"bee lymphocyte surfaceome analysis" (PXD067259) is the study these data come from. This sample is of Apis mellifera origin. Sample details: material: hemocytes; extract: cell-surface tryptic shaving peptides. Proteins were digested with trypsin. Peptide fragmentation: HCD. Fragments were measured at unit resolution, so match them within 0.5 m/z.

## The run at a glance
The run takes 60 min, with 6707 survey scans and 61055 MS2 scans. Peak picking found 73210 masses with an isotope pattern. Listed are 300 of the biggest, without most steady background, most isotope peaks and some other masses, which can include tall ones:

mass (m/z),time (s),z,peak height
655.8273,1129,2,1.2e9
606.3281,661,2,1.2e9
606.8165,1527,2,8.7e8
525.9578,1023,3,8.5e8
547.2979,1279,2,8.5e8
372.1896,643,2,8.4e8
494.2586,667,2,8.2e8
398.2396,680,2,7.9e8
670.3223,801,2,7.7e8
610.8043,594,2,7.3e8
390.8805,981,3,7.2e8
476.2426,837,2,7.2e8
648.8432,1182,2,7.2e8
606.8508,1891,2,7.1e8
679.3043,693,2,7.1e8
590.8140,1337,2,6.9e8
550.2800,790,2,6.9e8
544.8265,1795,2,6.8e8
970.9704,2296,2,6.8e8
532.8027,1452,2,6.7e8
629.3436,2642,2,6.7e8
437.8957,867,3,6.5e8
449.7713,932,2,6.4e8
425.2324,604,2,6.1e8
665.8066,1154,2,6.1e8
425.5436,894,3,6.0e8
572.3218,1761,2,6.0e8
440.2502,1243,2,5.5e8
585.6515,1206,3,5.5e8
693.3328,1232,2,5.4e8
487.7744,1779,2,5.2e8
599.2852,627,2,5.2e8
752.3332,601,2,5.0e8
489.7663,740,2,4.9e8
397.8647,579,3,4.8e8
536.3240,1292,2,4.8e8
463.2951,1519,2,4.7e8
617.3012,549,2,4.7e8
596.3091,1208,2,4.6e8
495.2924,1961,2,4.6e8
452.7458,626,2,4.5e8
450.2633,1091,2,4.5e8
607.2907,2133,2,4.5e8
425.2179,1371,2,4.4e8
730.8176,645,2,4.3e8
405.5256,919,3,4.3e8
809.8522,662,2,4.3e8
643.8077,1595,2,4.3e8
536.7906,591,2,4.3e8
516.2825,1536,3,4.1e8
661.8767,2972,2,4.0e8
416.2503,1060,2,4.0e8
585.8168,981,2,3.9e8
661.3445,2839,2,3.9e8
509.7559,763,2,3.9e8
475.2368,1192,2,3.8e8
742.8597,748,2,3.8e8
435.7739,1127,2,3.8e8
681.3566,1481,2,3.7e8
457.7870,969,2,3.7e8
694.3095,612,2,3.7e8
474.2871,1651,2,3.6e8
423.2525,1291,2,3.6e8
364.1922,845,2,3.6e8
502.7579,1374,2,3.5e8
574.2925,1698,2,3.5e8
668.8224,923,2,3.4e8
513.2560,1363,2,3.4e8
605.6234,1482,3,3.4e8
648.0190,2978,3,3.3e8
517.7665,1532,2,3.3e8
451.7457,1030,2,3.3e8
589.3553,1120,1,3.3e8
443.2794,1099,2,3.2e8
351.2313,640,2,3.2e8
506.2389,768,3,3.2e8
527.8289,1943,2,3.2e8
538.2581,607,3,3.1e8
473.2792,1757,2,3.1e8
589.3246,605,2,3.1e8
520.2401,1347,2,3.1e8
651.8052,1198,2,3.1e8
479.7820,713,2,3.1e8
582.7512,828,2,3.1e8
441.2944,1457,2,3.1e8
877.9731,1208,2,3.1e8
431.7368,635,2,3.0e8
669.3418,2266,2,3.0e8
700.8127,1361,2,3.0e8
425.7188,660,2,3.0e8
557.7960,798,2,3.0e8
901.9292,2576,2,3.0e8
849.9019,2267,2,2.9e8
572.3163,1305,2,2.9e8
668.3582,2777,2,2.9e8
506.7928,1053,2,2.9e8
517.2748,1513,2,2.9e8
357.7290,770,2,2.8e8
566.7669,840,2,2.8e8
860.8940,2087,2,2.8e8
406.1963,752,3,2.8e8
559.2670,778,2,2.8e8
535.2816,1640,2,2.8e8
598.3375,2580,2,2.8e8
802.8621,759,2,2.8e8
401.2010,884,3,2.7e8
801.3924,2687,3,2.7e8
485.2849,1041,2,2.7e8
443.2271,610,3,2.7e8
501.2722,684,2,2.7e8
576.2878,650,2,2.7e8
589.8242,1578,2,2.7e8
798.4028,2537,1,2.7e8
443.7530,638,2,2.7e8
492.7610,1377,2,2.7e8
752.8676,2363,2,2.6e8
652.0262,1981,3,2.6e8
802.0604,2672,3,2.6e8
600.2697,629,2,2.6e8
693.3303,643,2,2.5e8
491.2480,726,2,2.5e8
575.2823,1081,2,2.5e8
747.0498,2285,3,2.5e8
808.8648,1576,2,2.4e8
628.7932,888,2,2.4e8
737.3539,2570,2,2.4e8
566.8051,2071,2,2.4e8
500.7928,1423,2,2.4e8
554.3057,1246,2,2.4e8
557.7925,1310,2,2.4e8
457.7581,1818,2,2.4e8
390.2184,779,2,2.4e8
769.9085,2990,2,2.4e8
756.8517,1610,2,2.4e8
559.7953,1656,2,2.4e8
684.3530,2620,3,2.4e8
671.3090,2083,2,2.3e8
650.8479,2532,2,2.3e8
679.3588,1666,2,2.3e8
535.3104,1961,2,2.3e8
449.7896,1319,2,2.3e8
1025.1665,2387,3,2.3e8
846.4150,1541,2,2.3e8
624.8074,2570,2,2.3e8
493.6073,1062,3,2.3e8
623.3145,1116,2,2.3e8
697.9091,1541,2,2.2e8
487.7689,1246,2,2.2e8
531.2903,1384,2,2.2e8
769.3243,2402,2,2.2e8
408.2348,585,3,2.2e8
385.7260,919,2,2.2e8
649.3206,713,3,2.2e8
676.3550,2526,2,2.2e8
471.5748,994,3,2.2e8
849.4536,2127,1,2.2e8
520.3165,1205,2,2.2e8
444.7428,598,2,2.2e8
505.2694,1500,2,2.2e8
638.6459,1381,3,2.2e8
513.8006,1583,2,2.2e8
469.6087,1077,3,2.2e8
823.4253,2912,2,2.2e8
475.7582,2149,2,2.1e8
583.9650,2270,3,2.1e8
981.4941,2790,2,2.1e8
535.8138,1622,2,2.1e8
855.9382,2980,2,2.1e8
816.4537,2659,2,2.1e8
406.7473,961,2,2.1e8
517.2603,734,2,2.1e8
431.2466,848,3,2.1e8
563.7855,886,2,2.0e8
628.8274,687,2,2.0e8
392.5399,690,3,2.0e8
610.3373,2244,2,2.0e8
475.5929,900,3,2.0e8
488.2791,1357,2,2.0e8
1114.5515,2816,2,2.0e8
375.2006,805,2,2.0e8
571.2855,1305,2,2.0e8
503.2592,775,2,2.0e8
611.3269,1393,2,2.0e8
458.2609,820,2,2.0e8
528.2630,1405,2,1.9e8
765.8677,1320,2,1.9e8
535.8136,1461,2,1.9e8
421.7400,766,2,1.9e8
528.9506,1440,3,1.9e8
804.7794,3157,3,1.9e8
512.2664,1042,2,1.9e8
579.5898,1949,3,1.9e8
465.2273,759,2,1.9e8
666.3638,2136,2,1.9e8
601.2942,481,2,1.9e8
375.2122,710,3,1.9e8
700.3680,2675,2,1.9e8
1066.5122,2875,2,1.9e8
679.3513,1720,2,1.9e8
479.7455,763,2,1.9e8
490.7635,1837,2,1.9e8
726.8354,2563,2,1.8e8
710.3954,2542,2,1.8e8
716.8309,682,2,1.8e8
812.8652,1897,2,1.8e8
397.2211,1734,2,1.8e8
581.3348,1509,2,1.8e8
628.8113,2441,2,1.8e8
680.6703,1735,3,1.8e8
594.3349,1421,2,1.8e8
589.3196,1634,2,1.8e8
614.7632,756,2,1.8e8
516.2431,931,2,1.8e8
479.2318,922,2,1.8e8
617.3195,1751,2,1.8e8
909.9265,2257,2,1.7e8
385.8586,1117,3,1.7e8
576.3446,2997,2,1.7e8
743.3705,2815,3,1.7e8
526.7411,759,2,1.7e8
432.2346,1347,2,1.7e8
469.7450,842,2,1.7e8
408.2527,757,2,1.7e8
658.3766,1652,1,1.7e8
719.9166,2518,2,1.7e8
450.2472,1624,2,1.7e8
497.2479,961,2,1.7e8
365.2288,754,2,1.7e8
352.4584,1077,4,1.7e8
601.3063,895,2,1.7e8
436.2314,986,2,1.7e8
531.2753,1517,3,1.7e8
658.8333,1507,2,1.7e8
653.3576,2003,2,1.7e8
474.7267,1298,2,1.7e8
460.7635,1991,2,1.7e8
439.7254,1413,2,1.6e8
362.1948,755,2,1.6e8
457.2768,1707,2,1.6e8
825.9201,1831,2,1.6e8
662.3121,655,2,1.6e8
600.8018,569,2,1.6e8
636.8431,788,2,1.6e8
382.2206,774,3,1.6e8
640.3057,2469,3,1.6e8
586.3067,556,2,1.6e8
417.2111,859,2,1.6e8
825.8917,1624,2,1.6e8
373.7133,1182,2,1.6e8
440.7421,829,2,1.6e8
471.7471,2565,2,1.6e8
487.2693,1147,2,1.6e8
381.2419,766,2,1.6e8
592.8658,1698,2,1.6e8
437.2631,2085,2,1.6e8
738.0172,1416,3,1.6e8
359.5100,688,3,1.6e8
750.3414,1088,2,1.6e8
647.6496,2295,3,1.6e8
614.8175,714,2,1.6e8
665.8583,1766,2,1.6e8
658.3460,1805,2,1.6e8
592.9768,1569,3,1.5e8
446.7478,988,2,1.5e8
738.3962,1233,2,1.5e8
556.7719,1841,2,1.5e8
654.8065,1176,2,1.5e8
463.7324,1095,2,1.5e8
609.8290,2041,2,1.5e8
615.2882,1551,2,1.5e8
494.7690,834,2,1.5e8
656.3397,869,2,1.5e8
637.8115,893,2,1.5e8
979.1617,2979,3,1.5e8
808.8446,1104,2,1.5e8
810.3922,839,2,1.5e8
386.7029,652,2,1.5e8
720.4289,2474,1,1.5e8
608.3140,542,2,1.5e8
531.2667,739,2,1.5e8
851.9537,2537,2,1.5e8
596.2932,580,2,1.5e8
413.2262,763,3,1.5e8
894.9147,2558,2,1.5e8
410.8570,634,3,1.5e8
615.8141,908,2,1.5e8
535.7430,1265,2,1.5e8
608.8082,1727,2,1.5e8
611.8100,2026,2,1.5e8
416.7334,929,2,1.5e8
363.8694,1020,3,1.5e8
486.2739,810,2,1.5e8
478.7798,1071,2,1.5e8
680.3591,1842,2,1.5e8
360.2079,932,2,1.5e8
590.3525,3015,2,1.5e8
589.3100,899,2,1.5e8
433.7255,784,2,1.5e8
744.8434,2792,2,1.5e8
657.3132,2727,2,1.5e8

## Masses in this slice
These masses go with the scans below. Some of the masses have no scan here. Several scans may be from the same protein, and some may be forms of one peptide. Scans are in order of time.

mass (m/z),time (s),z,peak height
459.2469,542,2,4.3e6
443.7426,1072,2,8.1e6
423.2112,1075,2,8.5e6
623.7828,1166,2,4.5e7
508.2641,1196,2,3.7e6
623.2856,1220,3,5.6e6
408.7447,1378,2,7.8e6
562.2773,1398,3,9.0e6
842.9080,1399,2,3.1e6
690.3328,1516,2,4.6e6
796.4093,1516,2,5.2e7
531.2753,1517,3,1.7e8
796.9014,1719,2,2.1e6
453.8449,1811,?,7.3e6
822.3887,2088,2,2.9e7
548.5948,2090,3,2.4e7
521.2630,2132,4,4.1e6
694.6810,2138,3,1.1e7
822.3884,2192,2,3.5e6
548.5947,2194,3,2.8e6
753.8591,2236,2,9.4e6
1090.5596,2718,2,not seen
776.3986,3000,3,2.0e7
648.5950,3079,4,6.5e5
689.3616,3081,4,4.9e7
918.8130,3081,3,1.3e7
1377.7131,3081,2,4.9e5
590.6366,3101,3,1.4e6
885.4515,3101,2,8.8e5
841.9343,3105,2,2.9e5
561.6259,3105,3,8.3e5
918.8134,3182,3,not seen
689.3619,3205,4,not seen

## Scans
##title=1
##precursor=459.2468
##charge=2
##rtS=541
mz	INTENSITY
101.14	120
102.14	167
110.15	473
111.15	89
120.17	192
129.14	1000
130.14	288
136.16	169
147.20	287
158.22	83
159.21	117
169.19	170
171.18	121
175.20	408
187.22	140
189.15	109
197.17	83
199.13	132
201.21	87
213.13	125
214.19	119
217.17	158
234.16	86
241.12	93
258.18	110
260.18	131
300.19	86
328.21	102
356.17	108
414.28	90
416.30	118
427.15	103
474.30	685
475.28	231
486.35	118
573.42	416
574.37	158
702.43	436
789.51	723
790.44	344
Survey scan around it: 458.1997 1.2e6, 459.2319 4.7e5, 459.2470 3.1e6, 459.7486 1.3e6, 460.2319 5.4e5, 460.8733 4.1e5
Marked peaks:
a1+: 101.14
y1+: 175.20
b2-NH3+: 199.13
b3-NH3+: 328.21
a4+: 416.30
y4+: 474.30
y4+ 13C: 475.28
y5+: 573.42
y5+ 13C: 574.37
y6+: 702.43
y7+: 789.51
y7+ 13C: 790.44
Matches:
- KSEVPAMR - 99%

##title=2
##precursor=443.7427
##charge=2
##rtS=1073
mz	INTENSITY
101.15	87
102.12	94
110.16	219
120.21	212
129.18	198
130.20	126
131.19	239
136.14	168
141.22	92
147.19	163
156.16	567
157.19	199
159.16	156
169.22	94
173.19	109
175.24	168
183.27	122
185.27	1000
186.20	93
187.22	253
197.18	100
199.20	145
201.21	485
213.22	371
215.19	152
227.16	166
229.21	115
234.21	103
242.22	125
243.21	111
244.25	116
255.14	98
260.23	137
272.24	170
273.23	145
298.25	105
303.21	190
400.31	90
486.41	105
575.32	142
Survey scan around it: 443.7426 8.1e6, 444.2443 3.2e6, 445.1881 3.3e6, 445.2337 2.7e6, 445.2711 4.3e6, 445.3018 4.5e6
Marked peaks:
immonium H: 110.16
immonium F: 120.21
y1+: 156.16
a2+: 185.27
b2+: 213.22
y2+: 303.21
y5+: 575.32
Matches:
- VLVGTNFH - 95%

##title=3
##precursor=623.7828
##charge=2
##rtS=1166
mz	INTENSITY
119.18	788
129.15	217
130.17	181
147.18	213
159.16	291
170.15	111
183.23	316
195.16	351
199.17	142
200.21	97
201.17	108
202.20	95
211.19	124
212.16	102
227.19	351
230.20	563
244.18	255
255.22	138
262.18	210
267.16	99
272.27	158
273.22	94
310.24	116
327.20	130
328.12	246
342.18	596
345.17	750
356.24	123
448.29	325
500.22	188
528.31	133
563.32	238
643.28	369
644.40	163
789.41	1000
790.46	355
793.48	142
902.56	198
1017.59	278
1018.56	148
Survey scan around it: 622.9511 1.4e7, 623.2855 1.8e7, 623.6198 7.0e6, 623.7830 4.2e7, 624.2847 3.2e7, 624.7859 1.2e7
Marked peaks:
y1-H2O+: 129.15
y1+: 147.18
immonium W: 159.16
b2+: 230.20
y2-H2O+: 244.18
y2+: 262.18
b3-H2O+: 327.20
b3-NH3+: 328.12
b3+: 345.17
y3+: 448.29
y4+: 563.32
y6+: 789.41
y6+ 13C: 790.46
y7+: 902.56
y8+: 1017.59
y8+ 13C: 1018.56
Matches:
- TQDLPEDWDK - 99%

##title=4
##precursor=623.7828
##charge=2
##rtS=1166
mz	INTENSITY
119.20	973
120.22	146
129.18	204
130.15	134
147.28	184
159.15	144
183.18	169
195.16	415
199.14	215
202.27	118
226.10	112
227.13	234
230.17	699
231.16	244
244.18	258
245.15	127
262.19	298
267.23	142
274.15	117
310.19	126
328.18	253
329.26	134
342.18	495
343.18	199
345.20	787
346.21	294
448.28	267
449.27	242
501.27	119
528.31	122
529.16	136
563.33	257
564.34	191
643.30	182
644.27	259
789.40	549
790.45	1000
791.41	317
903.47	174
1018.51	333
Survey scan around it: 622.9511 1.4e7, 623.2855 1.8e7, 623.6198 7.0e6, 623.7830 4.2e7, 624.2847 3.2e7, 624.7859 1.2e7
The same precursor as scan 3 and at about the same time. The peaks in common include scan 3's b2+, b3+, y1+, y2+, y3+, y4+ and y6+.
Marked peaks:
y1-H2O+: 129.18
y1+: 147.28
immonium W: 159.15
a2+: 202.27
b2+: 230.17
y2-H2O+: 244.18
y2+: 262.19
b3-NH3+: 328.18
b3+: 345.20
y3+: 448.28
y4+: 563.33
y6+: 789.40
Matches:
- TQDLPEDWDK - 99%

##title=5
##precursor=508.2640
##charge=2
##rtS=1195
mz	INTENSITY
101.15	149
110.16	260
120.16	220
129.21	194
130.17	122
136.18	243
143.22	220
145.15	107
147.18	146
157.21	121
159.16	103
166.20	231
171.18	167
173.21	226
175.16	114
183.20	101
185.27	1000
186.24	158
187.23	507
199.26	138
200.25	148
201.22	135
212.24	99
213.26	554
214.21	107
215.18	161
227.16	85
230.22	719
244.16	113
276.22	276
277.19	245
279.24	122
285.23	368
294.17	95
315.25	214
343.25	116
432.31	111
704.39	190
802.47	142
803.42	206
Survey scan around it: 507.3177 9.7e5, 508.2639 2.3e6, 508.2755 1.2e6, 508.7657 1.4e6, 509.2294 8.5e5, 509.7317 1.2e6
Against scan 2, the neutral mass is about 129.04 Da heavier. Shared peaks include that scan's b2+. Moved by the same mass: scan 2's y1+ to 285.23 (y2+ here), y2+ to 432.31 (y3+ here), y5+ to 704.39 (y6+ here).
Marked peaks:
immonium H: 110.16
immonium F: 120.16
a2+: 185.27
b2+: 213.26
y2+: 285.23
b3-H2O+: 294.17
y3+: 432.31
y6+: 704.39
y7+: 803.42
Matches:
- VLVGTNFHE - 98%

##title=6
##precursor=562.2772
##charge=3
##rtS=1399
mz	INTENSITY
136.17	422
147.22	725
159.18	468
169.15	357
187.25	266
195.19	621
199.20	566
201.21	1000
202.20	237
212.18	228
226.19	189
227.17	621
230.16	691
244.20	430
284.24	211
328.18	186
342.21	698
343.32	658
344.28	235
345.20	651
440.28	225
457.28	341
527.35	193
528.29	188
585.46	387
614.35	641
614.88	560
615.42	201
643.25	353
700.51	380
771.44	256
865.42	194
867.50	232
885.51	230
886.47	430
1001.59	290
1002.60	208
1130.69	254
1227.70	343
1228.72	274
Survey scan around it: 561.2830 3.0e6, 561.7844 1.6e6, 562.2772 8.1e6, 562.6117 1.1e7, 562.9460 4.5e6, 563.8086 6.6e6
Compared with scan 3, this peptide measures about 438.26 Da heavier. Recurring here: that scan's b2+, b3+ and y1+. Moved by the same mass: scan 3's y2+ to 700.51 (y6+ here), y3+ to 886.47 (y7+ here), y4+ to 1001.59 (y8+ here), y6+ to 1227.70 (y10+ here).
Marked peaks:
y1+: 147.22
immonium W: 159.18
b2-H2O+: 212.18
b2+: 230.16
b3-NH3+: 328.18
y3+: 343.32
b3+: 345.20
b4-H2O+ or y4-NH3+: 440.28
y4+: 457.28
a5+: 527.35
y5+: 585.46
y10++: 614.35
y6+: 700.51
a7+: 771.44
y7+: 886.47
y8+: 1001.59
y8+ 13C: 1002.60
y9+: 1130.69
y10+: 1227.70
Matches:
- TQDLPEDWDKNPVK - 98%

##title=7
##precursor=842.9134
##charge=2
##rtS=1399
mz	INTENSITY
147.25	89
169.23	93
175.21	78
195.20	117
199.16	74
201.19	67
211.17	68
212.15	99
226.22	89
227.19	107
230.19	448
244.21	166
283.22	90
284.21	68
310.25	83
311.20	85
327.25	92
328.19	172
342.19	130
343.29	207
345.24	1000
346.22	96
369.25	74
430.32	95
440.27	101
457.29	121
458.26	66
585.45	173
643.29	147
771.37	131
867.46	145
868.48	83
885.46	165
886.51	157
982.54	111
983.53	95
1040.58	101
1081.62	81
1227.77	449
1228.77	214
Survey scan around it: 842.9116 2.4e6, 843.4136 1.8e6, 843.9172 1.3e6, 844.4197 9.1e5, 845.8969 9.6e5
Same neutral mass as scan 6, in a different charge state and at about the same time. Shared peaks include that scan's b2+, b3+, y1+, y3+, y4+, y5+, y7+ and y10+.
Marked peaks:
y1+: 147.25
b2-H2O+: 212.15
b2+: 230.19
b3-H2O+: 327.25
b3-NH3+: 328.19
y3+: 343.29
b3+: 345.24
a4+: 430.32
b4-H2O+: 440.27
y4+: 457.29
b4+: 458.26
y5+: 585.45
a7+: 771.37
y7+: 886.51
y10+: 1227.77
y10+ 13C: 1228.77
Matches:
- TQDLPEDWDKNPVK - 95%

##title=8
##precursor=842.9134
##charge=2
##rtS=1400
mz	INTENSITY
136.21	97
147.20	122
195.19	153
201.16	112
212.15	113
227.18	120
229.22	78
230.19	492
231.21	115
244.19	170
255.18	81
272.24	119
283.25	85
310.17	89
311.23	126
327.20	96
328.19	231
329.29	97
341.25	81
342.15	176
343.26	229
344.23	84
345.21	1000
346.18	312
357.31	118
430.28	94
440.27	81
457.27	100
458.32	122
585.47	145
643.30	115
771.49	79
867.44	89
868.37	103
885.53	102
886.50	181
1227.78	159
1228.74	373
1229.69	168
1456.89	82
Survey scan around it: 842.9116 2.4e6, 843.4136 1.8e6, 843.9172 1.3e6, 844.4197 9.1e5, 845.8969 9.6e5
Same precursor as scan 7 and at about the same time. Shared peaks include that scan's b3+, b4+, y1+, y3+, y4+, y5+, y7+ and y10+.
Marked peaks:
y1+: 147.20
b2-H2O+: 212.15
y2-NH3+: 229.22
b2+: 230.19
b3-H2O+: 327.20
b3-NH3+: 328.19
y3+: 343.26
b3+: 345.21
a4+: 430.28
b4-H2O+: 440.27
y4+: 457.27
b4+: 458.32
y5+: 585.47
a7+: 771.49
y7+: 886.50
y10+: 1227.78
b10+: 1228.74
b10+ 13C: 1229.69
Matches:
- TQDLPEDWDKNPVK - 99%

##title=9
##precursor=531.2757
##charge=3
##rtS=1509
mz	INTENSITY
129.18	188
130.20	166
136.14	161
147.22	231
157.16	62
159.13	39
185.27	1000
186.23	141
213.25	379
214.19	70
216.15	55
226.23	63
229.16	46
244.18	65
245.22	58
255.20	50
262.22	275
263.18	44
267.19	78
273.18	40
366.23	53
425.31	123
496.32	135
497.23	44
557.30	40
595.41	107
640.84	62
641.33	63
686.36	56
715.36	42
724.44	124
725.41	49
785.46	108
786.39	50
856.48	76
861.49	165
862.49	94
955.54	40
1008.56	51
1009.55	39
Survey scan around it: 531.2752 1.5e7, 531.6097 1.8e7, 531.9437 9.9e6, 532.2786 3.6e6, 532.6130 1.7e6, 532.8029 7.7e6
Compared with scan 5, the neutral mass is about 576.29 Da heavier. Recurring here: that scan's b2+. Shifted by that mass: scan 5's y2+ to 861.49 (y7+ here), y3+ to 1008.56 (y8+ here).
Marked peaks:
y1-H2O+: 129.18
immonium Y: 136.14
y1+: 147.22
a2+: 185.27
b2+: 213.25
y2-H2O+: 244.18
y2+: 262.22
b7++: 366.23
y3+: 425.31
y4+: 496.32
y4+ 13C: 497.23
y5+: 595.41
y11++: 640.84
y6+: 724.44
y6+ 13C: 725.41
y7+: 861.49
y7+ 13C: 862.49
y8+: 1008.56
y8+ 13C: 1009.55
Matches:
- VLVGTNFHEVAYDK - 99%

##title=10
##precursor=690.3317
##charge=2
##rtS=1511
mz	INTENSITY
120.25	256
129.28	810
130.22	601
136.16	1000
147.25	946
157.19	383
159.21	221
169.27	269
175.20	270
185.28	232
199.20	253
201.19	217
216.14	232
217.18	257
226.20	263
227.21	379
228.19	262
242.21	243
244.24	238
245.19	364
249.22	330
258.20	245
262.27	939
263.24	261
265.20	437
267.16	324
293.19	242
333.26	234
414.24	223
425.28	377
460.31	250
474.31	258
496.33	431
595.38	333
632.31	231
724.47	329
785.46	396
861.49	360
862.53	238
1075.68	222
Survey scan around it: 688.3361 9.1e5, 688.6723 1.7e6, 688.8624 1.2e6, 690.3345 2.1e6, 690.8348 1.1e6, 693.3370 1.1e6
Against scan 9, the neutral mass is about 212.16 Da lighter. The two peak together, so the shorter may have broken off the longer in the ion source. Recurring here: scan 9's y1+, y2+, y3+, y4+, y5+, y6+ and y7+.
Marked peaks:
immonium F: 120.25
a2+ or y1-H2O+: 129.28
immonium Y: 136.16
y1+: 147.25
b2+: 157.19
y2-H2O+: 244.24
y2-NH3+: 245.19
b3+: 258.20
y2+: 262.27
y3+: 425.28
y4+: 496.33
y5+: 595.38
y6+: 724.47
b7+: 785.46
y7+: 861.49
y7+ 13C: 862.53
Matches:
- VGTNFHEVAYDK - 99%

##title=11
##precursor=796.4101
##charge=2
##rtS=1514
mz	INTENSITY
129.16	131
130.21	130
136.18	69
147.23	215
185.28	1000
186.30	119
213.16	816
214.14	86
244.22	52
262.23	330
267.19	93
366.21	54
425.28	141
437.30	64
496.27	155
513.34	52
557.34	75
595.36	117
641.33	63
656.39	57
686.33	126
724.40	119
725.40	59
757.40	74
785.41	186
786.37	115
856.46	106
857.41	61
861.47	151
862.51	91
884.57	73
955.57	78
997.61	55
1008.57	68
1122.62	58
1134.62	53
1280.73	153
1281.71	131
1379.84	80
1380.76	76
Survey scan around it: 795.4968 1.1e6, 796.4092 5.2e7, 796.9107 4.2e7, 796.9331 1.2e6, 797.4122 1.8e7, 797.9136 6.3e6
Same neutral mass as scan 9, in a different charge state and at about the same time. Shared peaks include that scan's y1+, y2+, y3+, y4+, y5+, y6+, y7+ and y8+.
Marked peaks:
y1-H2O+: 129.16
immonium Y: 136.18
y1+: 147.23
a2+: 185.28
b2+: 213.16
y2-H2O+: 244.22
y2+: 262.23
y3+: 425.28
y4+: 496.27
y5+: 595.36
y6+: 724.40
y6+ 13C: 725.40
y7+: 861.47
y7+ 13C: 862.51
b9+: 997.61
y8+: 1008.57
y9+: 1122.62
y11+: 1280.73
y11+ 13C: 1281.71
y12+: 1379.84
y12+ 13C: 1380.76
Matches:
- VLVGTNFHEVAYDK - 99%

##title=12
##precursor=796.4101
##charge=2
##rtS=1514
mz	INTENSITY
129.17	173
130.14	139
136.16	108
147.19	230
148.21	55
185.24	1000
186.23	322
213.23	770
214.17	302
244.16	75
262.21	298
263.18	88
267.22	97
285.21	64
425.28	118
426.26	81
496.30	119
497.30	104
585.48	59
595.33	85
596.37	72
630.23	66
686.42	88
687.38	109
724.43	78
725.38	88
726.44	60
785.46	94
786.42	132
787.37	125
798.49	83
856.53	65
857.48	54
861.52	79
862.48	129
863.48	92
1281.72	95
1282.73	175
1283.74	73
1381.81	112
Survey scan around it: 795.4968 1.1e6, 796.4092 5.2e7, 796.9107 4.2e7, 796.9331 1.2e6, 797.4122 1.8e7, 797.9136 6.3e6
The same precursor as scan 11 and at about the same time. Shared peaks include that scan's b2+, y1+, y2+, y3+, y4+, y5+, y6+ and y7+.
Marked peaks:
y1-H2O+: 129.17
immonium Y: 136.16
y1+: 147.19
a2+: 185.24
b2+: 213.23
y2-H2O+: 244.16
y2+: 262.21
y3+: 425.28
y4+: 496.30
y5+: 595.33
y6+: 724.43
y7+: 861.52
Matches:
- VLVGTNFHEVAYDK - 99%

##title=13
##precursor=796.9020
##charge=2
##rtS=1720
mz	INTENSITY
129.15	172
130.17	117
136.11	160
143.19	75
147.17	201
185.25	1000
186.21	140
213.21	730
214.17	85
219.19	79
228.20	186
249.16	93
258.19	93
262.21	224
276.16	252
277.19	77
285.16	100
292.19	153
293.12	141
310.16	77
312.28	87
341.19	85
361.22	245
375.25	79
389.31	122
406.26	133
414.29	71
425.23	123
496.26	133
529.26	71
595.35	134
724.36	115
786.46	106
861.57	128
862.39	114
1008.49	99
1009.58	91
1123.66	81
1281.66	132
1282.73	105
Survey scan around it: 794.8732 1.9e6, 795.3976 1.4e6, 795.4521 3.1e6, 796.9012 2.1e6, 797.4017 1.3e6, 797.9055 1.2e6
Relative to scan 11, the neutral mass is about 0.98 Da heavier. Recurring here: that scan's y1+, y2+, y3+, y4+, y5+, y6+, y7+ and y8+.
Marked peaks:
y1-H2O+: 129.15
immonium Y: 136.11
y1+: 147.17
a2+: 185.25
b2+: 213.21
y2+: 262.21
b3+: 312.28
y3+: 425.23
y4+: 496.26
y5+: 595.35
y6+: 724.36
y7+: 861.57
y8+: 1008.49
y9+: 1123.66
y11+: 1281.66
y11+ 13C: 1282.73
Matches:
- VLVGTN[+0.9840]FHEVAYDK - 95%

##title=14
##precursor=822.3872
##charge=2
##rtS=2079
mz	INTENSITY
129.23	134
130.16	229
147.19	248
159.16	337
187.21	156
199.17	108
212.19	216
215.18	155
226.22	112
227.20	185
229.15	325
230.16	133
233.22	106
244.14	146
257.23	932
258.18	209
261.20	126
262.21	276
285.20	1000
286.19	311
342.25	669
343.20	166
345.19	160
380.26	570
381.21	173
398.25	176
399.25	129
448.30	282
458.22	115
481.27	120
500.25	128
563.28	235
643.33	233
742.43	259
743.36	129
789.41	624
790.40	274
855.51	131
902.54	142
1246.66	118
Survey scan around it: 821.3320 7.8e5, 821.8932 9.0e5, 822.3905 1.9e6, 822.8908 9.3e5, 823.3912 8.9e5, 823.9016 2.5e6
Against scan 3, this peptide measures about 397.21 Da heavier. Recurring here: scan 3's y1+, y2+, y3+, y4+, y6+ and y7+. Shifted by that mass: that scan's b3+ to 742.43 (b6+ here).
Marked peaks:
y1-H2O+: 129.23
y1-NH3+: 130.16
y1+: 147.19
immonium W: 159.16
y2-H2O+: 244.14
a2+: 257.23
y2+: 262.21
b2+: 285.20
b3-H2O+: 380.26
b3-H2O+ 13C: 381.21
b3+: 398.25
y3+: 448.30
b4-H2O+: 481.27
y8-H2O++: 500.25
y4+: 563.28
b6+: 742.43
b6+ 13C: 743.36
y6+: 789.41
y6+ 13C: 790.40
b7+: 855.51
y7+: 902.54
y10+: 1246.66
Matches:
- HFLTQDLPEDWDK - 99%

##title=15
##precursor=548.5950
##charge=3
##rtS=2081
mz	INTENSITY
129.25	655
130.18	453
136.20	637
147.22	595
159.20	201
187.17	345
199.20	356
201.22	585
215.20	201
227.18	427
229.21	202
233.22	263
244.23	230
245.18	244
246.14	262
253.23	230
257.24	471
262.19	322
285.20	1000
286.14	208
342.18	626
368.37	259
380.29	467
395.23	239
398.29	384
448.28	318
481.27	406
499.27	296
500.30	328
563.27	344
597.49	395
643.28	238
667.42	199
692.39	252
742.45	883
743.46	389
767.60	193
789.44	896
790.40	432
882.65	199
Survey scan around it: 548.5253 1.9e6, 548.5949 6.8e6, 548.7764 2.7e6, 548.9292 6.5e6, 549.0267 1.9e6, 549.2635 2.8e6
Same neutral mass as scan 14, at another charge and at about the same time. The peaks in common include scan 14's b2+, b3+, b6+, y1+, y2+, y3+, y4+ and y6+.
Marked peaks:
y1-H2O+: 129.25
y1+: 147.22
immonium W: 159.20
y2-H2O+: 244.23
y2-NH3+: 245.18
a2+: 257.24
y2+: 262.19
b2+: 285.20
b3-H2O+: 380.29
y6++: 395.23
b3+: 398.29
y3+: 448.28
b4-H2O+: 481.27
b4+: 499.27
y4+: 563.27
y5+: 692.39
b6+: 742.45
b6+ 13C: 743.46
y6+: 789.44
y6+ 13C: 790.40
Matches:
- HFLTQDLPEDWDK - 99%

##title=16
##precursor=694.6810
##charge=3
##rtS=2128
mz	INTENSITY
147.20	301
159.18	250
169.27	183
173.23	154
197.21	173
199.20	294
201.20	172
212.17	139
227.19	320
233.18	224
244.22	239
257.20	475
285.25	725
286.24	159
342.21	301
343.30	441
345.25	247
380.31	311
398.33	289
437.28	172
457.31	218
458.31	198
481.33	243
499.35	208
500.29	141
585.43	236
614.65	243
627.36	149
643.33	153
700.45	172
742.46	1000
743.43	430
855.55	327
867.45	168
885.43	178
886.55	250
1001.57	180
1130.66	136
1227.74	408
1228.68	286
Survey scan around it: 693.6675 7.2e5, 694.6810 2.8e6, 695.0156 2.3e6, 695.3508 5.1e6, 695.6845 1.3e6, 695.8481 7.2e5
Compared with scan 7, this peptide measures about 397.21 Da heavier. Recurring here: scan 7's y1+, y3+, y4+, y5+, y7+ and y10+. Shifted by that mass: scan 7's b2+ to 627.36 (b5+ here), b3+ to 742.46 (b6+ here), b4+ to 855.55 (b7+ here).
Marked peaks:
y1+: 147.20
immonium W: 159.18
a2+: 257.20
b2+: 285.25
y3+: 343.30
b3-H2O+: 380.31
b3+: 398.33
y4+: 457.31
b4-H2O+: 481.33
b4+: 499.35
y5+: 585.43
y10++: 614.65
b5+: 627.36
y6+: 700.45
b6+: 742.46
b6+ 13C: 743.43
b7+: 855.55
y7+: 886.55
y8+: 1001.57
y9+: 1130.66
y10+: 1227.74
y10+ 13C: 1228.68
Matches:
- HFLTQDLPEDWDKNPVK - 99%

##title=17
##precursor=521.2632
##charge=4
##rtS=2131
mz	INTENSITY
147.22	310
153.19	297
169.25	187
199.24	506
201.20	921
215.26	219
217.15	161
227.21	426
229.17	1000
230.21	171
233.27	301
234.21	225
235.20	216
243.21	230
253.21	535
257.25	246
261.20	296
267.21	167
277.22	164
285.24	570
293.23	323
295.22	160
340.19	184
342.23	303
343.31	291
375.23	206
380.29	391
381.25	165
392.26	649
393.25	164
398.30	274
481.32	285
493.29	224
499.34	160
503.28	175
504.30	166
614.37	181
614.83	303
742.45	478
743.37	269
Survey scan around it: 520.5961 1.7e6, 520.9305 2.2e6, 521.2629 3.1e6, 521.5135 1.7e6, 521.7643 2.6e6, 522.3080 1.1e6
The same neutral mass as scan 16, at another charge and at about the same time. Shared peaks include that scan's b2+, b3+, b4+, b6+, y1+, y3+ and y10++.
Marked peaks:
y1+: 147.22
a2+: 257.25
b2-H2O+: 267.21
b2+: 285.24
y5++: 293.23
y3+: 343.31
b3-H2O+: 380.29
b3+: 398.30
b4-H2O+: 481.32
b4+: 499.34
y10++: 614.37
b6+: 742.45
b6+ 13C: 743.37
Matches:
- HFLTQDLPEDWDKNPVK - 99%

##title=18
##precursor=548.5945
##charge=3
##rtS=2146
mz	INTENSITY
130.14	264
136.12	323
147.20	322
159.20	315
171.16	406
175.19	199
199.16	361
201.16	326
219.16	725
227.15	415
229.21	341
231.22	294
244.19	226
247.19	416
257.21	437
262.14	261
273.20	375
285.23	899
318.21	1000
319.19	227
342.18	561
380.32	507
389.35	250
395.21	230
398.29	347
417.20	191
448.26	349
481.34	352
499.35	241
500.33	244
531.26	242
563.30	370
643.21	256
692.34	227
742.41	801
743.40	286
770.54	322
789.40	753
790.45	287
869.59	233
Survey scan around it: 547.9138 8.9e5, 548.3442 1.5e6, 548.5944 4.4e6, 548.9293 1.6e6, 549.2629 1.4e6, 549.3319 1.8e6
Same precursor as scan 15. The peaks in common include that scan's b6+, y1+, y2+, y3+, y4+, y5+, y6+ and y6++.
Marked peaks:
y1-NH3+: 130.14
y1+: 147.20
immonium W: 159.20
y2-H2O+: 244.19
a2+: 257.21
y2+: 262.14
b2+: 285.23
y6++: 395.21
b3+: 398.29
y3+: 448.26
b4-H2O+: 481.34
b4+: 499.35
y8-H2O++: 500.33
y4+: 563.30
y5+: 692.34
b6+: 742.41
b6+ 13C: 743.40
y6+: 789.40
y6+ 13C: 790.45
Matches:
- HFLTQDLPEDWDK - 99%

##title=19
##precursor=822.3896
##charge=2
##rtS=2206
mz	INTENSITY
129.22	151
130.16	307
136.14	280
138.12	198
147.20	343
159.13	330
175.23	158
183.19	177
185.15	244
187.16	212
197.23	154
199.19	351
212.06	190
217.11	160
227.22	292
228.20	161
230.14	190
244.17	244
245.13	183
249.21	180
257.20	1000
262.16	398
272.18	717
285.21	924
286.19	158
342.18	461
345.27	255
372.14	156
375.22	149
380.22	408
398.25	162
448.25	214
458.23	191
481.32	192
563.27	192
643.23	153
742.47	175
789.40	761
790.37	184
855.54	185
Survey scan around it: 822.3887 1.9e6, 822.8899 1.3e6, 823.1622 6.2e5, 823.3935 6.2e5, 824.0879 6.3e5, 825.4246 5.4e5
Same neutral mass as scan 15, in a different charge state, but 2 min later. Shared peaks include scan 15's b2+, b3+, b6+, y1+, y2+, y3+, y4+ and y6+.
Marked peaks:
y1-H2O+: 129.22
y1-NH3+: 130.16
y1+: 147.20
immonium W: 159.13
y2-H2O+: 244.17
a2+: 257.20
y2+: 262.16
b2+: 285.21
b3-H2O+: 380.22
b3+: 398.25
y3+: 448.25
b4-H2O+: 481.32
y4+: 563.27
b6+: 742.47
y6+: 789.40
y6+ 13C: 790.37
b7+: 855.54
Matches:
- HFLTQDLPEDWDK - 99%

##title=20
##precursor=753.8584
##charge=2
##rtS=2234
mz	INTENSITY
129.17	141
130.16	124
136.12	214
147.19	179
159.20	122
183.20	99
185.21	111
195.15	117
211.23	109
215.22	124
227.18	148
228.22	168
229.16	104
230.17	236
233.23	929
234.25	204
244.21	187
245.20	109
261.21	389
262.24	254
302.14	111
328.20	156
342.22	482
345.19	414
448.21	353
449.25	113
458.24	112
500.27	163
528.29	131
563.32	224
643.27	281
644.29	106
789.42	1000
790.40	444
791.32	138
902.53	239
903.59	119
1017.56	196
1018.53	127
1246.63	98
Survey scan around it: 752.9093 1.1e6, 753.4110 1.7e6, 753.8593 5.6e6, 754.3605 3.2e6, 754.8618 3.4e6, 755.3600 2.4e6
Compared with scan 14, the neutral mass is about 137.06 Da lighter. The peaks in common include that scan's y1+, y2+, y3+, y4+, y6+, y7+ and y10+. Shifted by that mass: scan 14's b3+ to 261.21 (b2+ here).
Marked peaks:
y1-H2O+: 129.17
y1+: 147.19
immonium W: 159.20
a2+: 233.23
y2-H2O+ or b2-NH3+: 244.21
b2+: 261.21
y2+: 262.24
y3+: 448.21
y3+ 13C: 449.25
y8-H2O++: 500.27
y4+: 563.32
y6+: 789.42
y6+ 13C: 790.40
y7+: 902.53
y7+ 13C: 903.59
y8+: 1017.56
y8+ 13C: 1018.53
y10+: 1246.63
Matches:
- FLTQDLPEDWDK - 99%

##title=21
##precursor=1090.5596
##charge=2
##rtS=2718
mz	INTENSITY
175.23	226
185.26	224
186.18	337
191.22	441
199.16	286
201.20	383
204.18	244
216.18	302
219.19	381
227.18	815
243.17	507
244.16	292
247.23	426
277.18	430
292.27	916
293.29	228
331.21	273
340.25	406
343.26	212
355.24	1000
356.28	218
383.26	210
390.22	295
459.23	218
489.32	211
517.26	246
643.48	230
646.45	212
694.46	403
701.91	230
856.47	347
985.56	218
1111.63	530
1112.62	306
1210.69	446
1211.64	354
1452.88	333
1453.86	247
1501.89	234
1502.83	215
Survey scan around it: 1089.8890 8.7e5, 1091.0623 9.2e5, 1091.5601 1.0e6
Marked peaks:
y2+: 191.22
b2+: 292.27
b5+: 646.45
b12++: 701.91
b8+: 985.56
b13+: 1501.89
b13+ 13C: 1502.83
Matches:
- YKPEKPEISSENVLEFVTA - 80%

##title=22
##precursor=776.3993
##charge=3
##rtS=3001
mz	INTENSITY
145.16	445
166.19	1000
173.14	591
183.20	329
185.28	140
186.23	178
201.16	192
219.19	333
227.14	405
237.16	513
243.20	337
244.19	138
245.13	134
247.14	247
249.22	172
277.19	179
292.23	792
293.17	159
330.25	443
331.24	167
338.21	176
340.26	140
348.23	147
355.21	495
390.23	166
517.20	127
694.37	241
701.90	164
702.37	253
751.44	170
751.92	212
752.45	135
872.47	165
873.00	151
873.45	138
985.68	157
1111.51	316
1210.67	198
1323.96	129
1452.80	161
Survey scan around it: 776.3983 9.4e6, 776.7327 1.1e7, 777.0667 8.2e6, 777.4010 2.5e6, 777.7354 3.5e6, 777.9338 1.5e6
Marked peaks:
y1+: 166.19
y2-H2O+: 219.19
y2+: 237.16
b2+: 292.23
y3+: 338.21
b12++: 701.90
b13++: 751.44
b7+ or b15++: 872.47
b8+: 985.68
Matches:
- YKPEKPEISSENVLEFVTAF - 90%

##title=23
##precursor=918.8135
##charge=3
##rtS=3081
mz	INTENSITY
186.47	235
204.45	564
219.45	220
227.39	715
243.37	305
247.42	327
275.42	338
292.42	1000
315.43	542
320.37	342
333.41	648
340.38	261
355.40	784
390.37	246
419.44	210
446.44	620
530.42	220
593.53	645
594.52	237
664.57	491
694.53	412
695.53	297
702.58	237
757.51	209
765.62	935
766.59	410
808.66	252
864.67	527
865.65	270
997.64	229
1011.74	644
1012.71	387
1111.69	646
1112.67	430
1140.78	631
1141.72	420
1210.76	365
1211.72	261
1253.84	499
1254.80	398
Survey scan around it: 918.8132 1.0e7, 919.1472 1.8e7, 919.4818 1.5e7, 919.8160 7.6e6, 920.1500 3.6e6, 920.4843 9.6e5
Against scan 22, this peptide measures about 427.24 Da heavier. The peaks in common include that scan's b2+. Moved by the same mass: that scan's y1+ to 593.53 (y5+ here), y2+ to 664.57 (y6+ here), y3+ to 765.62 (y7+ here).
Marked peaks:
y2+: 204.45
b2+: 292.42
y3+: 333.41
y4+: 446.44
y5+: 593.53
y5+ 13C: 594.52
y6+: 664.57
y7+: 765.62
y7+ 13C: 766.59
y8+: 864.67
y8+ 13C: 865.65
y18-H2O++: 997.64
y9+: 1011.74
y9+ 13C: 1012.71
y10+: 1140.78
y10+ 13C: 1141.72
y11+: 1253.84
y11+ 13C: 1254.80
Matches:
- YKPEKPEISSENVLEFVTAFIEGK - 90%

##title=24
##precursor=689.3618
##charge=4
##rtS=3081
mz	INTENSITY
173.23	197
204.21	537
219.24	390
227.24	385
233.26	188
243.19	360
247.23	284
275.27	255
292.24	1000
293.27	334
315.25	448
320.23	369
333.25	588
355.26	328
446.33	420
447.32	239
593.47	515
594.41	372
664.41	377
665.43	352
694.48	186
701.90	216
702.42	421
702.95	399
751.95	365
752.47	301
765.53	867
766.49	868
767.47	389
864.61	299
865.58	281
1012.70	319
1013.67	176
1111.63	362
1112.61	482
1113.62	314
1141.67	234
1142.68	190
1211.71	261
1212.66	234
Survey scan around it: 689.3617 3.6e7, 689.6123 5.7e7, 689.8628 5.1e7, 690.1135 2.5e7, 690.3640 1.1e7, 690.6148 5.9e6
The same neutral mass as scan 23, at another charge and at about the same time. Shared peaks include scan 23's b2+, y2+, y3+, y4+, y5+, y6+, y7+ and y8+.
Marked peaks:
y2+: 204.21
b2-NH3+: 275.27
b2+: 292.24
y3+: 333.25
y4+: 446.33
y5+: 593.47
y6+: 664.41
b12++: 701.90
y7+: 765.53
y8+: 864.61
b10-H2O+: 1141.67
b21++: 1211.71
Matches:
- YKPEKPEISSENVLEFVTAFIEGK - 90%

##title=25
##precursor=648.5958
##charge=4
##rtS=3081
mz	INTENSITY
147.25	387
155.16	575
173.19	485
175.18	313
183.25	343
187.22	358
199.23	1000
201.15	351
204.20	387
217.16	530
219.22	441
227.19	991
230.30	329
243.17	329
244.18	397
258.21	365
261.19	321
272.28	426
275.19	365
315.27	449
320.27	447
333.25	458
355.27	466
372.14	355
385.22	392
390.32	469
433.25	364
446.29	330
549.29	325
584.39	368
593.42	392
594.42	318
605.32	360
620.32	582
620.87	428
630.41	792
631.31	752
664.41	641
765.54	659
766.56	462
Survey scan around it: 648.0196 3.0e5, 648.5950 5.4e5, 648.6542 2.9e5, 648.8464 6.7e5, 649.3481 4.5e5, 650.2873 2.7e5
Compared with scan 24, this peptide measures about 163.06 Da lighter. The peaks in common include scan 24's y2+, y3+, y4+, y5+, y6+ and y7+. Shifted by that mass, divided by the ion's charge: scan 24's b12++ to 620.32 (b11++ here).
Marked peaks:
y1+: 147.25
y2+: 204.20
y3+: 333.25
b3+: 355.27
y4+: 446.29
y5+: 593.42
b11++: 620.32
y6+: 664.41
y7+: 765.54
Matches:
- KPEKPEISSENVLEFVTAFIEGK - 90%

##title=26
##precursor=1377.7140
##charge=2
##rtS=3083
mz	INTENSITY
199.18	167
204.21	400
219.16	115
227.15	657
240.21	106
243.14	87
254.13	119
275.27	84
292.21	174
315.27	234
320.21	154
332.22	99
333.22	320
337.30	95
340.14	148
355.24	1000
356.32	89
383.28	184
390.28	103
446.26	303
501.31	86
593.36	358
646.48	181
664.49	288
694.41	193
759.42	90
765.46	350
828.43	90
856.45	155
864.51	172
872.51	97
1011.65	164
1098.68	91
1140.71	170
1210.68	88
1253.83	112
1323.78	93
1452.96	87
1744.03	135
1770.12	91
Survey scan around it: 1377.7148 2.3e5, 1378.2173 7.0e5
Same neutral mass as scan 24, at another charge and at about the same time. The peaks in common include scan 24's b2+, y2+, y3+, y4+, y5+, y6+, y7+ and y8+.
Marked peaks:
y2+: 204.21
b2-NH3+: 275.27
b2+: 292.21
y3-H2O+: 315.27
y3+: 333.22
y4+: 446.26
b4-NH3+: 501.31
y5+: 593.36
b5+: 646.48
y6+: 664.49
y7+: 765.46
y8+: 864.51
b7+: 872.51
y9+: 1011.65
y10+: 1140.71
y11+: 1253.83
b15+: 1744.03
y16+: 1770.12
Matches:
- YKPEKPEISSENVLEFVTAFIEGK - 99%

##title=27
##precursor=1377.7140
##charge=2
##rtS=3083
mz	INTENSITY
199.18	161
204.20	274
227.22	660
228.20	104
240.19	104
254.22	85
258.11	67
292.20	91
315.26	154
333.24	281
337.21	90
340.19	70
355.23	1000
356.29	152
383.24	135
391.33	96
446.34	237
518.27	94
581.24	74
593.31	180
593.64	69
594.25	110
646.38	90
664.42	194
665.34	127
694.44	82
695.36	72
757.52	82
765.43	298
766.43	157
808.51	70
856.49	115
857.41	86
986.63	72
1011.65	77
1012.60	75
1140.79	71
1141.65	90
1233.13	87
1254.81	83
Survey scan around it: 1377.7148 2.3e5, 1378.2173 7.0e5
Same precursor as scan 26 and at about the same time. Shared peaks include scan 26's y2+, y3+, y4+, y5+, y6+, y7+, y9+ and y10+.
Marked peaks:
y2+: 204.20
b2+: 292.20
y3-H2O+: 315.26
y3+: 333.24
y4+: 446.34
b4+: 518.27
y5+: 593.31
b5+: 646.38
y6+: 664.42
y7+: 765.43
y7+ 13C: 766.43
b17-H2O++: 986.63
y9+: 1011.65
y10+: 1140.79
b10-H2O+: 1141.65
Matches:
- YKPEKPEISSENVLEFVTAFIEGK - 90%

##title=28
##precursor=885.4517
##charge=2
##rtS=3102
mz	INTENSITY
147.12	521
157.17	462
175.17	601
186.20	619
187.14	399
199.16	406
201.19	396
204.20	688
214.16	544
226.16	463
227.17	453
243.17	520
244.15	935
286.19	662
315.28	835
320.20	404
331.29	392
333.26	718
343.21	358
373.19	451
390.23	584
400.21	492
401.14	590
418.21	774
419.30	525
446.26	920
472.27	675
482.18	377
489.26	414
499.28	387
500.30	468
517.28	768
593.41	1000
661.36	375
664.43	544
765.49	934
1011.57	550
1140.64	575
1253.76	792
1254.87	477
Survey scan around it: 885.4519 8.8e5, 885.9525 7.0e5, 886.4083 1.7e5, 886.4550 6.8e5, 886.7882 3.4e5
Relative to scan 25, the neutral mass is about 821.47 Da lighter. Recurring here: that scan's y2+, y3+, y4+, y5+, y6+ and y7+.
Marked peaks:
a2+ or y1+: 147.12
b2-H2O+: 157.17
b2+: 175.17
y2-H2O+: 186.20
y2+: 204.20
b3-H2O+: 286.19
y3+: 333.26
a4+: 390.23
b4-H2O+: 400.21
b4+: 418.21
y4+: 446.26
a5+: 489.26
b5-H2O+: 499.28
b5-NH3+: 500.30
b5+: 517.28
y5+: 593.41
y6+: 664.43
y7+: 765.49
y9+: 1011.57
y10+: 1140.64
y11+: 1253.76
y11+ 13C: 1254.87
Matches:
- SSENVLEFVTAFIEGK - 99%

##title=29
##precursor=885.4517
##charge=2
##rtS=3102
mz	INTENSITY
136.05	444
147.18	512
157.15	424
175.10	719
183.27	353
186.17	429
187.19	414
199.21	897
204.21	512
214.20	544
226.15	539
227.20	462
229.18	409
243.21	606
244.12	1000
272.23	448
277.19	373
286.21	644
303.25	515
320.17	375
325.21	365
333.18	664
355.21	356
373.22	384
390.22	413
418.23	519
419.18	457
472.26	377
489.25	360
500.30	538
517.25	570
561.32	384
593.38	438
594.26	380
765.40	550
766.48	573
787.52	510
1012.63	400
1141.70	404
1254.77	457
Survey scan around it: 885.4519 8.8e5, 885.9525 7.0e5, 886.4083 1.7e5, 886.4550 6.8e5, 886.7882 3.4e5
The same precursor as scan 28 and at about the same time. Recurring here: scan 28's b2+, b4+, b5+, y2+, y3+, y5+ and y7+.
Marked peaks:
y1+: 147.18
b2-H2O+: 157.15
b2+: 175.10
y2-H2O+: 186.17
y2+: 204.21
b3-H2O+: 286.21
y3+: 333.18
a4+: 390.22
b4+: 418.23
a5+: 489.25
b5+: 517.25
y5+: 593.38
y7+: 765.40
Matches:
- SSENVLEFVTAFIEGK - 99%

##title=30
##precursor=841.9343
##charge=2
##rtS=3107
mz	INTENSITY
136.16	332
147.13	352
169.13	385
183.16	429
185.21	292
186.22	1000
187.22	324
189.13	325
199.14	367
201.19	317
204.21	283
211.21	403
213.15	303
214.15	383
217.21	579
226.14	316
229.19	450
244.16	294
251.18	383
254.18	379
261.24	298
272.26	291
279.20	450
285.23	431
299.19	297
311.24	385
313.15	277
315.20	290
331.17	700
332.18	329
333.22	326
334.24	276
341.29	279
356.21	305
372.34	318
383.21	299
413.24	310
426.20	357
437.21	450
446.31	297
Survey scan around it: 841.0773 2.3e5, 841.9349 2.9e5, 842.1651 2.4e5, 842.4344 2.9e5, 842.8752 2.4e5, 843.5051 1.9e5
Against scan 28, the neutral mass is about 87.03 Da lighter. Shared peaks include that scan's y2+ and y4+. Shifted by that mass: scan 28's b4+ to 331.17 (b3+ here).
Marked peaks:
y1+: 147.13
a2+: 189.13
y2+: 204.21
b2+: 217.21
b3-H2O+: 313.15
y3-H2O+: 315.20
b3+: 331.17
y7++: 383.21
y4+: 446.31
Matches:
- SENVLEFVTAFIEGK - 99%

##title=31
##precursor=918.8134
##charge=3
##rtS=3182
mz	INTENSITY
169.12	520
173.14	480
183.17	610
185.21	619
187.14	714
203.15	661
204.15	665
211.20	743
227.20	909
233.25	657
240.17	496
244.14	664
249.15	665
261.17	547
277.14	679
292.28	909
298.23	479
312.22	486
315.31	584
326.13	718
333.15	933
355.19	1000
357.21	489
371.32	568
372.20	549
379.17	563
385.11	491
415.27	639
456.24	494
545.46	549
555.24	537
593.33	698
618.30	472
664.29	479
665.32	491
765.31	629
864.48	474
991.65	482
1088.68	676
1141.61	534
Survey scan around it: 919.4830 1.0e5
The same neutral mass as scan 24, in a different charge state, but 2 min later. Recurring here: scan 24's b2+, y2+, y3+, y5+, y6+, y7+ and y8+.
Marked peaks:
y2+: 204.15
b2+: 292.28
y3+: 333.15
y5+: 593.33
y6+: 664.29
y7+: 765.31
y8+: 864.48
b10-H2O+: 1141.61
Matches:
- YKPEKPEISSENVLEFVTAFIEGK - 90%

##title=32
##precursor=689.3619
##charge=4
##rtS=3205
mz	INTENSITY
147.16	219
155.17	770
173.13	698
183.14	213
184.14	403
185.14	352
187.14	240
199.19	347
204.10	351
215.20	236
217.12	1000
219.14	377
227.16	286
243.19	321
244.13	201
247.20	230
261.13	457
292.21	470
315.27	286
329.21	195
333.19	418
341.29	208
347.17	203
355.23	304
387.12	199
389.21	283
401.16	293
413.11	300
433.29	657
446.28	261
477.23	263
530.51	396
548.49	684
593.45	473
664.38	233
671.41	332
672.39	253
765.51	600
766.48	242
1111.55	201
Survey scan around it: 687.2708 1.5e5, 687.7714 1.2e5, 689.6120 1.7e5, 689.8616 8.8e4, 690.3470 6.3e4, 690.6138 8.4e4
The same neutral mass as scan 31, at another charge and at about the same time. Shared peaks include scan 31's b2+, y2+, y3+, y5+, y6+ and y7+.
Marked peaks:
y1+: 147.16
y2-NH3+: 187.14
y2+: 204.10
b2+: 292.21
y3+: 333.19
b3+: 389.21
y4+: 446.28
y5+: 593.45
y6+: 664.38
y7+: 765.51
y7+ 13C: 766.48
Matches:
- YKPEKPEISSENVLEFVTAFIEGK - 90%

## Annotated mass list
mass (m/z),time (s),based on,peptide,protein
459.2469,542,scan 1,KSEVPAMR,Protein disulfide-isomerase (A0A7M7SQD3)
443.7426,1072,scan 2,VLVGTNFH,Protein disulfide-isomerase (A0A7M7SQD3)
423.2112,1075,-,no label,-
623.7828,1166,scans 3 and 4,TQDLPEDWDK,Protein disulfide-isomerase (A0A7M7SQD3)
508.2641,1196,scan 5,VLVGTNFHE,Protein disulfide-isomerase (A0A7M7SQD3)
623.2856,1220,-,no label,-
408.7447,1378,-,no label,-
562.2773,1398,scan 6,TQDLPEDWDKNPVK,Protein disulfide-isomerase (A0A7M7SQD3)
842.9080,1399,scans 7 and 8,TQDLPEDWDKNPVK,Protein disulfide-isomerase (A0A7M7SQD3)
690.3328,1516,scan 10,VGTNFHEVAYDK,Protein disulfide-isomerase (A0A7M7SQD3)
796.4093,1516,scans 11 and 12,VLVGTNFHEVAYDK,Protein disulfide-isomerase (A0A7M7SQD3)
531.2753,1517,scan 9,VLVGTNFHEVAYDK,Protein disulfide-isomerase (A0A7M7SQD3)
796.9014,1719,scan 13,VLVGTN[+0.9840]FHEVAYDK,Protein disulfide-isomerase (A0A7M7SQD3)
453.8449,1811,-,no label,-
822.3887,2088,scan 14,HFLTQDLPEDWDK,Protein disulfide-isomerase (A0A7M7SQD3)
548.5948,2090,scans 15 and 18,HFLTQDLPEDWDK,Protein disulfide-isomerase (A0A7M7SQD3)
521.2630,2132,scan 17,HFLTQDLPEDWDKNPVK,Protein disulfide-isomerase (A0A7M7SQD3)
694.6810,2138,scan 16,HFLTQDLPEDWDKNPVK,Protein disulfide-isomerase (A0A7M7SQD3)
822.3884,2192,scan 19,HFLTQDLPEDWDK,Protein disulfide-isomerase (A0A7M7SQD3)
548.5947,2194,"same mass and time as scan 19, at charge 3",HFLTQDLPEDWDK,Protein disulfide-isomerase (A0A7M7SQD3)
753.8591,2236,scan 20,FLTQDLPEDWDK,Protein disulfide-isomerase (A0A7M7SQD3)
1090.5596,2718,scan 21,YKPEKPEISSENVLEFVTA (uncertain),"Protein disulfide-isomerase (A0A7M7SQD3), if the peptide is right"
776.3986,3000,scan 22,YKPEKPEISSENVLEFVTAF,Protein disulfide-isomerase (A0A7M7SQD3)
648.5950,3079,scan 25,KPEKPEISSENVLEFVTAFIEGK,Protein disulfide-isomerase (A0A7M7SQD3)
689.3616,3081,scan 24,YKPEKPEISSENVLEFVTAFIEGK,Protein disulfide-isomerase (A0A7M7SQD3)
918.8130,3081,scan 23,YKPEKPEISSENVLEFVTAFIEGK,Protein disulfide-isomerase (A0A7M7SQD3)
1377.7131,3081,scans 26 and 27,YKPEKPEISSENVLEFVTAFIEGK,Protein disulfide-isomerase (A0A7M7SQD3)
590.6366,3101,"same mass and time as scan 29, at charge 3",SSENVLEFVTAFIEGK,Protein disulfide-isomerase (A0A7M7SQD3)
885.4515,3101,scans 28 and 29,SSENVLEFVTAFIEGK,Protein disulfide-isomerase (A0A7M7SQD3)
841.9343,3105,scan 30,SENVLEFVTAFIEGK,Protein disulfide-isomerase (A0A7M7SQD3)
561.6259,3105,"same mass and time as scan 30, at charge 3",SENVLEFVTAFIEGK,Protein disulfide-isomerase (A0A7M7SQD3)
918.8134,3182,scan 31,YKPEKPEISSENVLEFVTAFIEGK,Protein disulfide-isomerase (A0A7M7SQD3)
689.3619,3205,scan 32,YKPEKPEISSENVLEFVTAFIEGK,Protein disulfide-isomerase (A0A7M7SQD3)

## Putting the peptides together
- Scans 1, 2, 3, 4, 5, 6, 7, 8, 9, 10, 11, 12, 13, 14, 15, 16, 17, 18, 19, 20, 22, 23, 24, 25, 26, 27, 28, 29, 30, 31 and 32: 15 peptides of Protein disulfide-isomerase (LOC551435, A0A7M7SQD3). These scans cover residues 307-314, 325-348 and 352-382 of its 495 residues. Scan 21 may belong here too.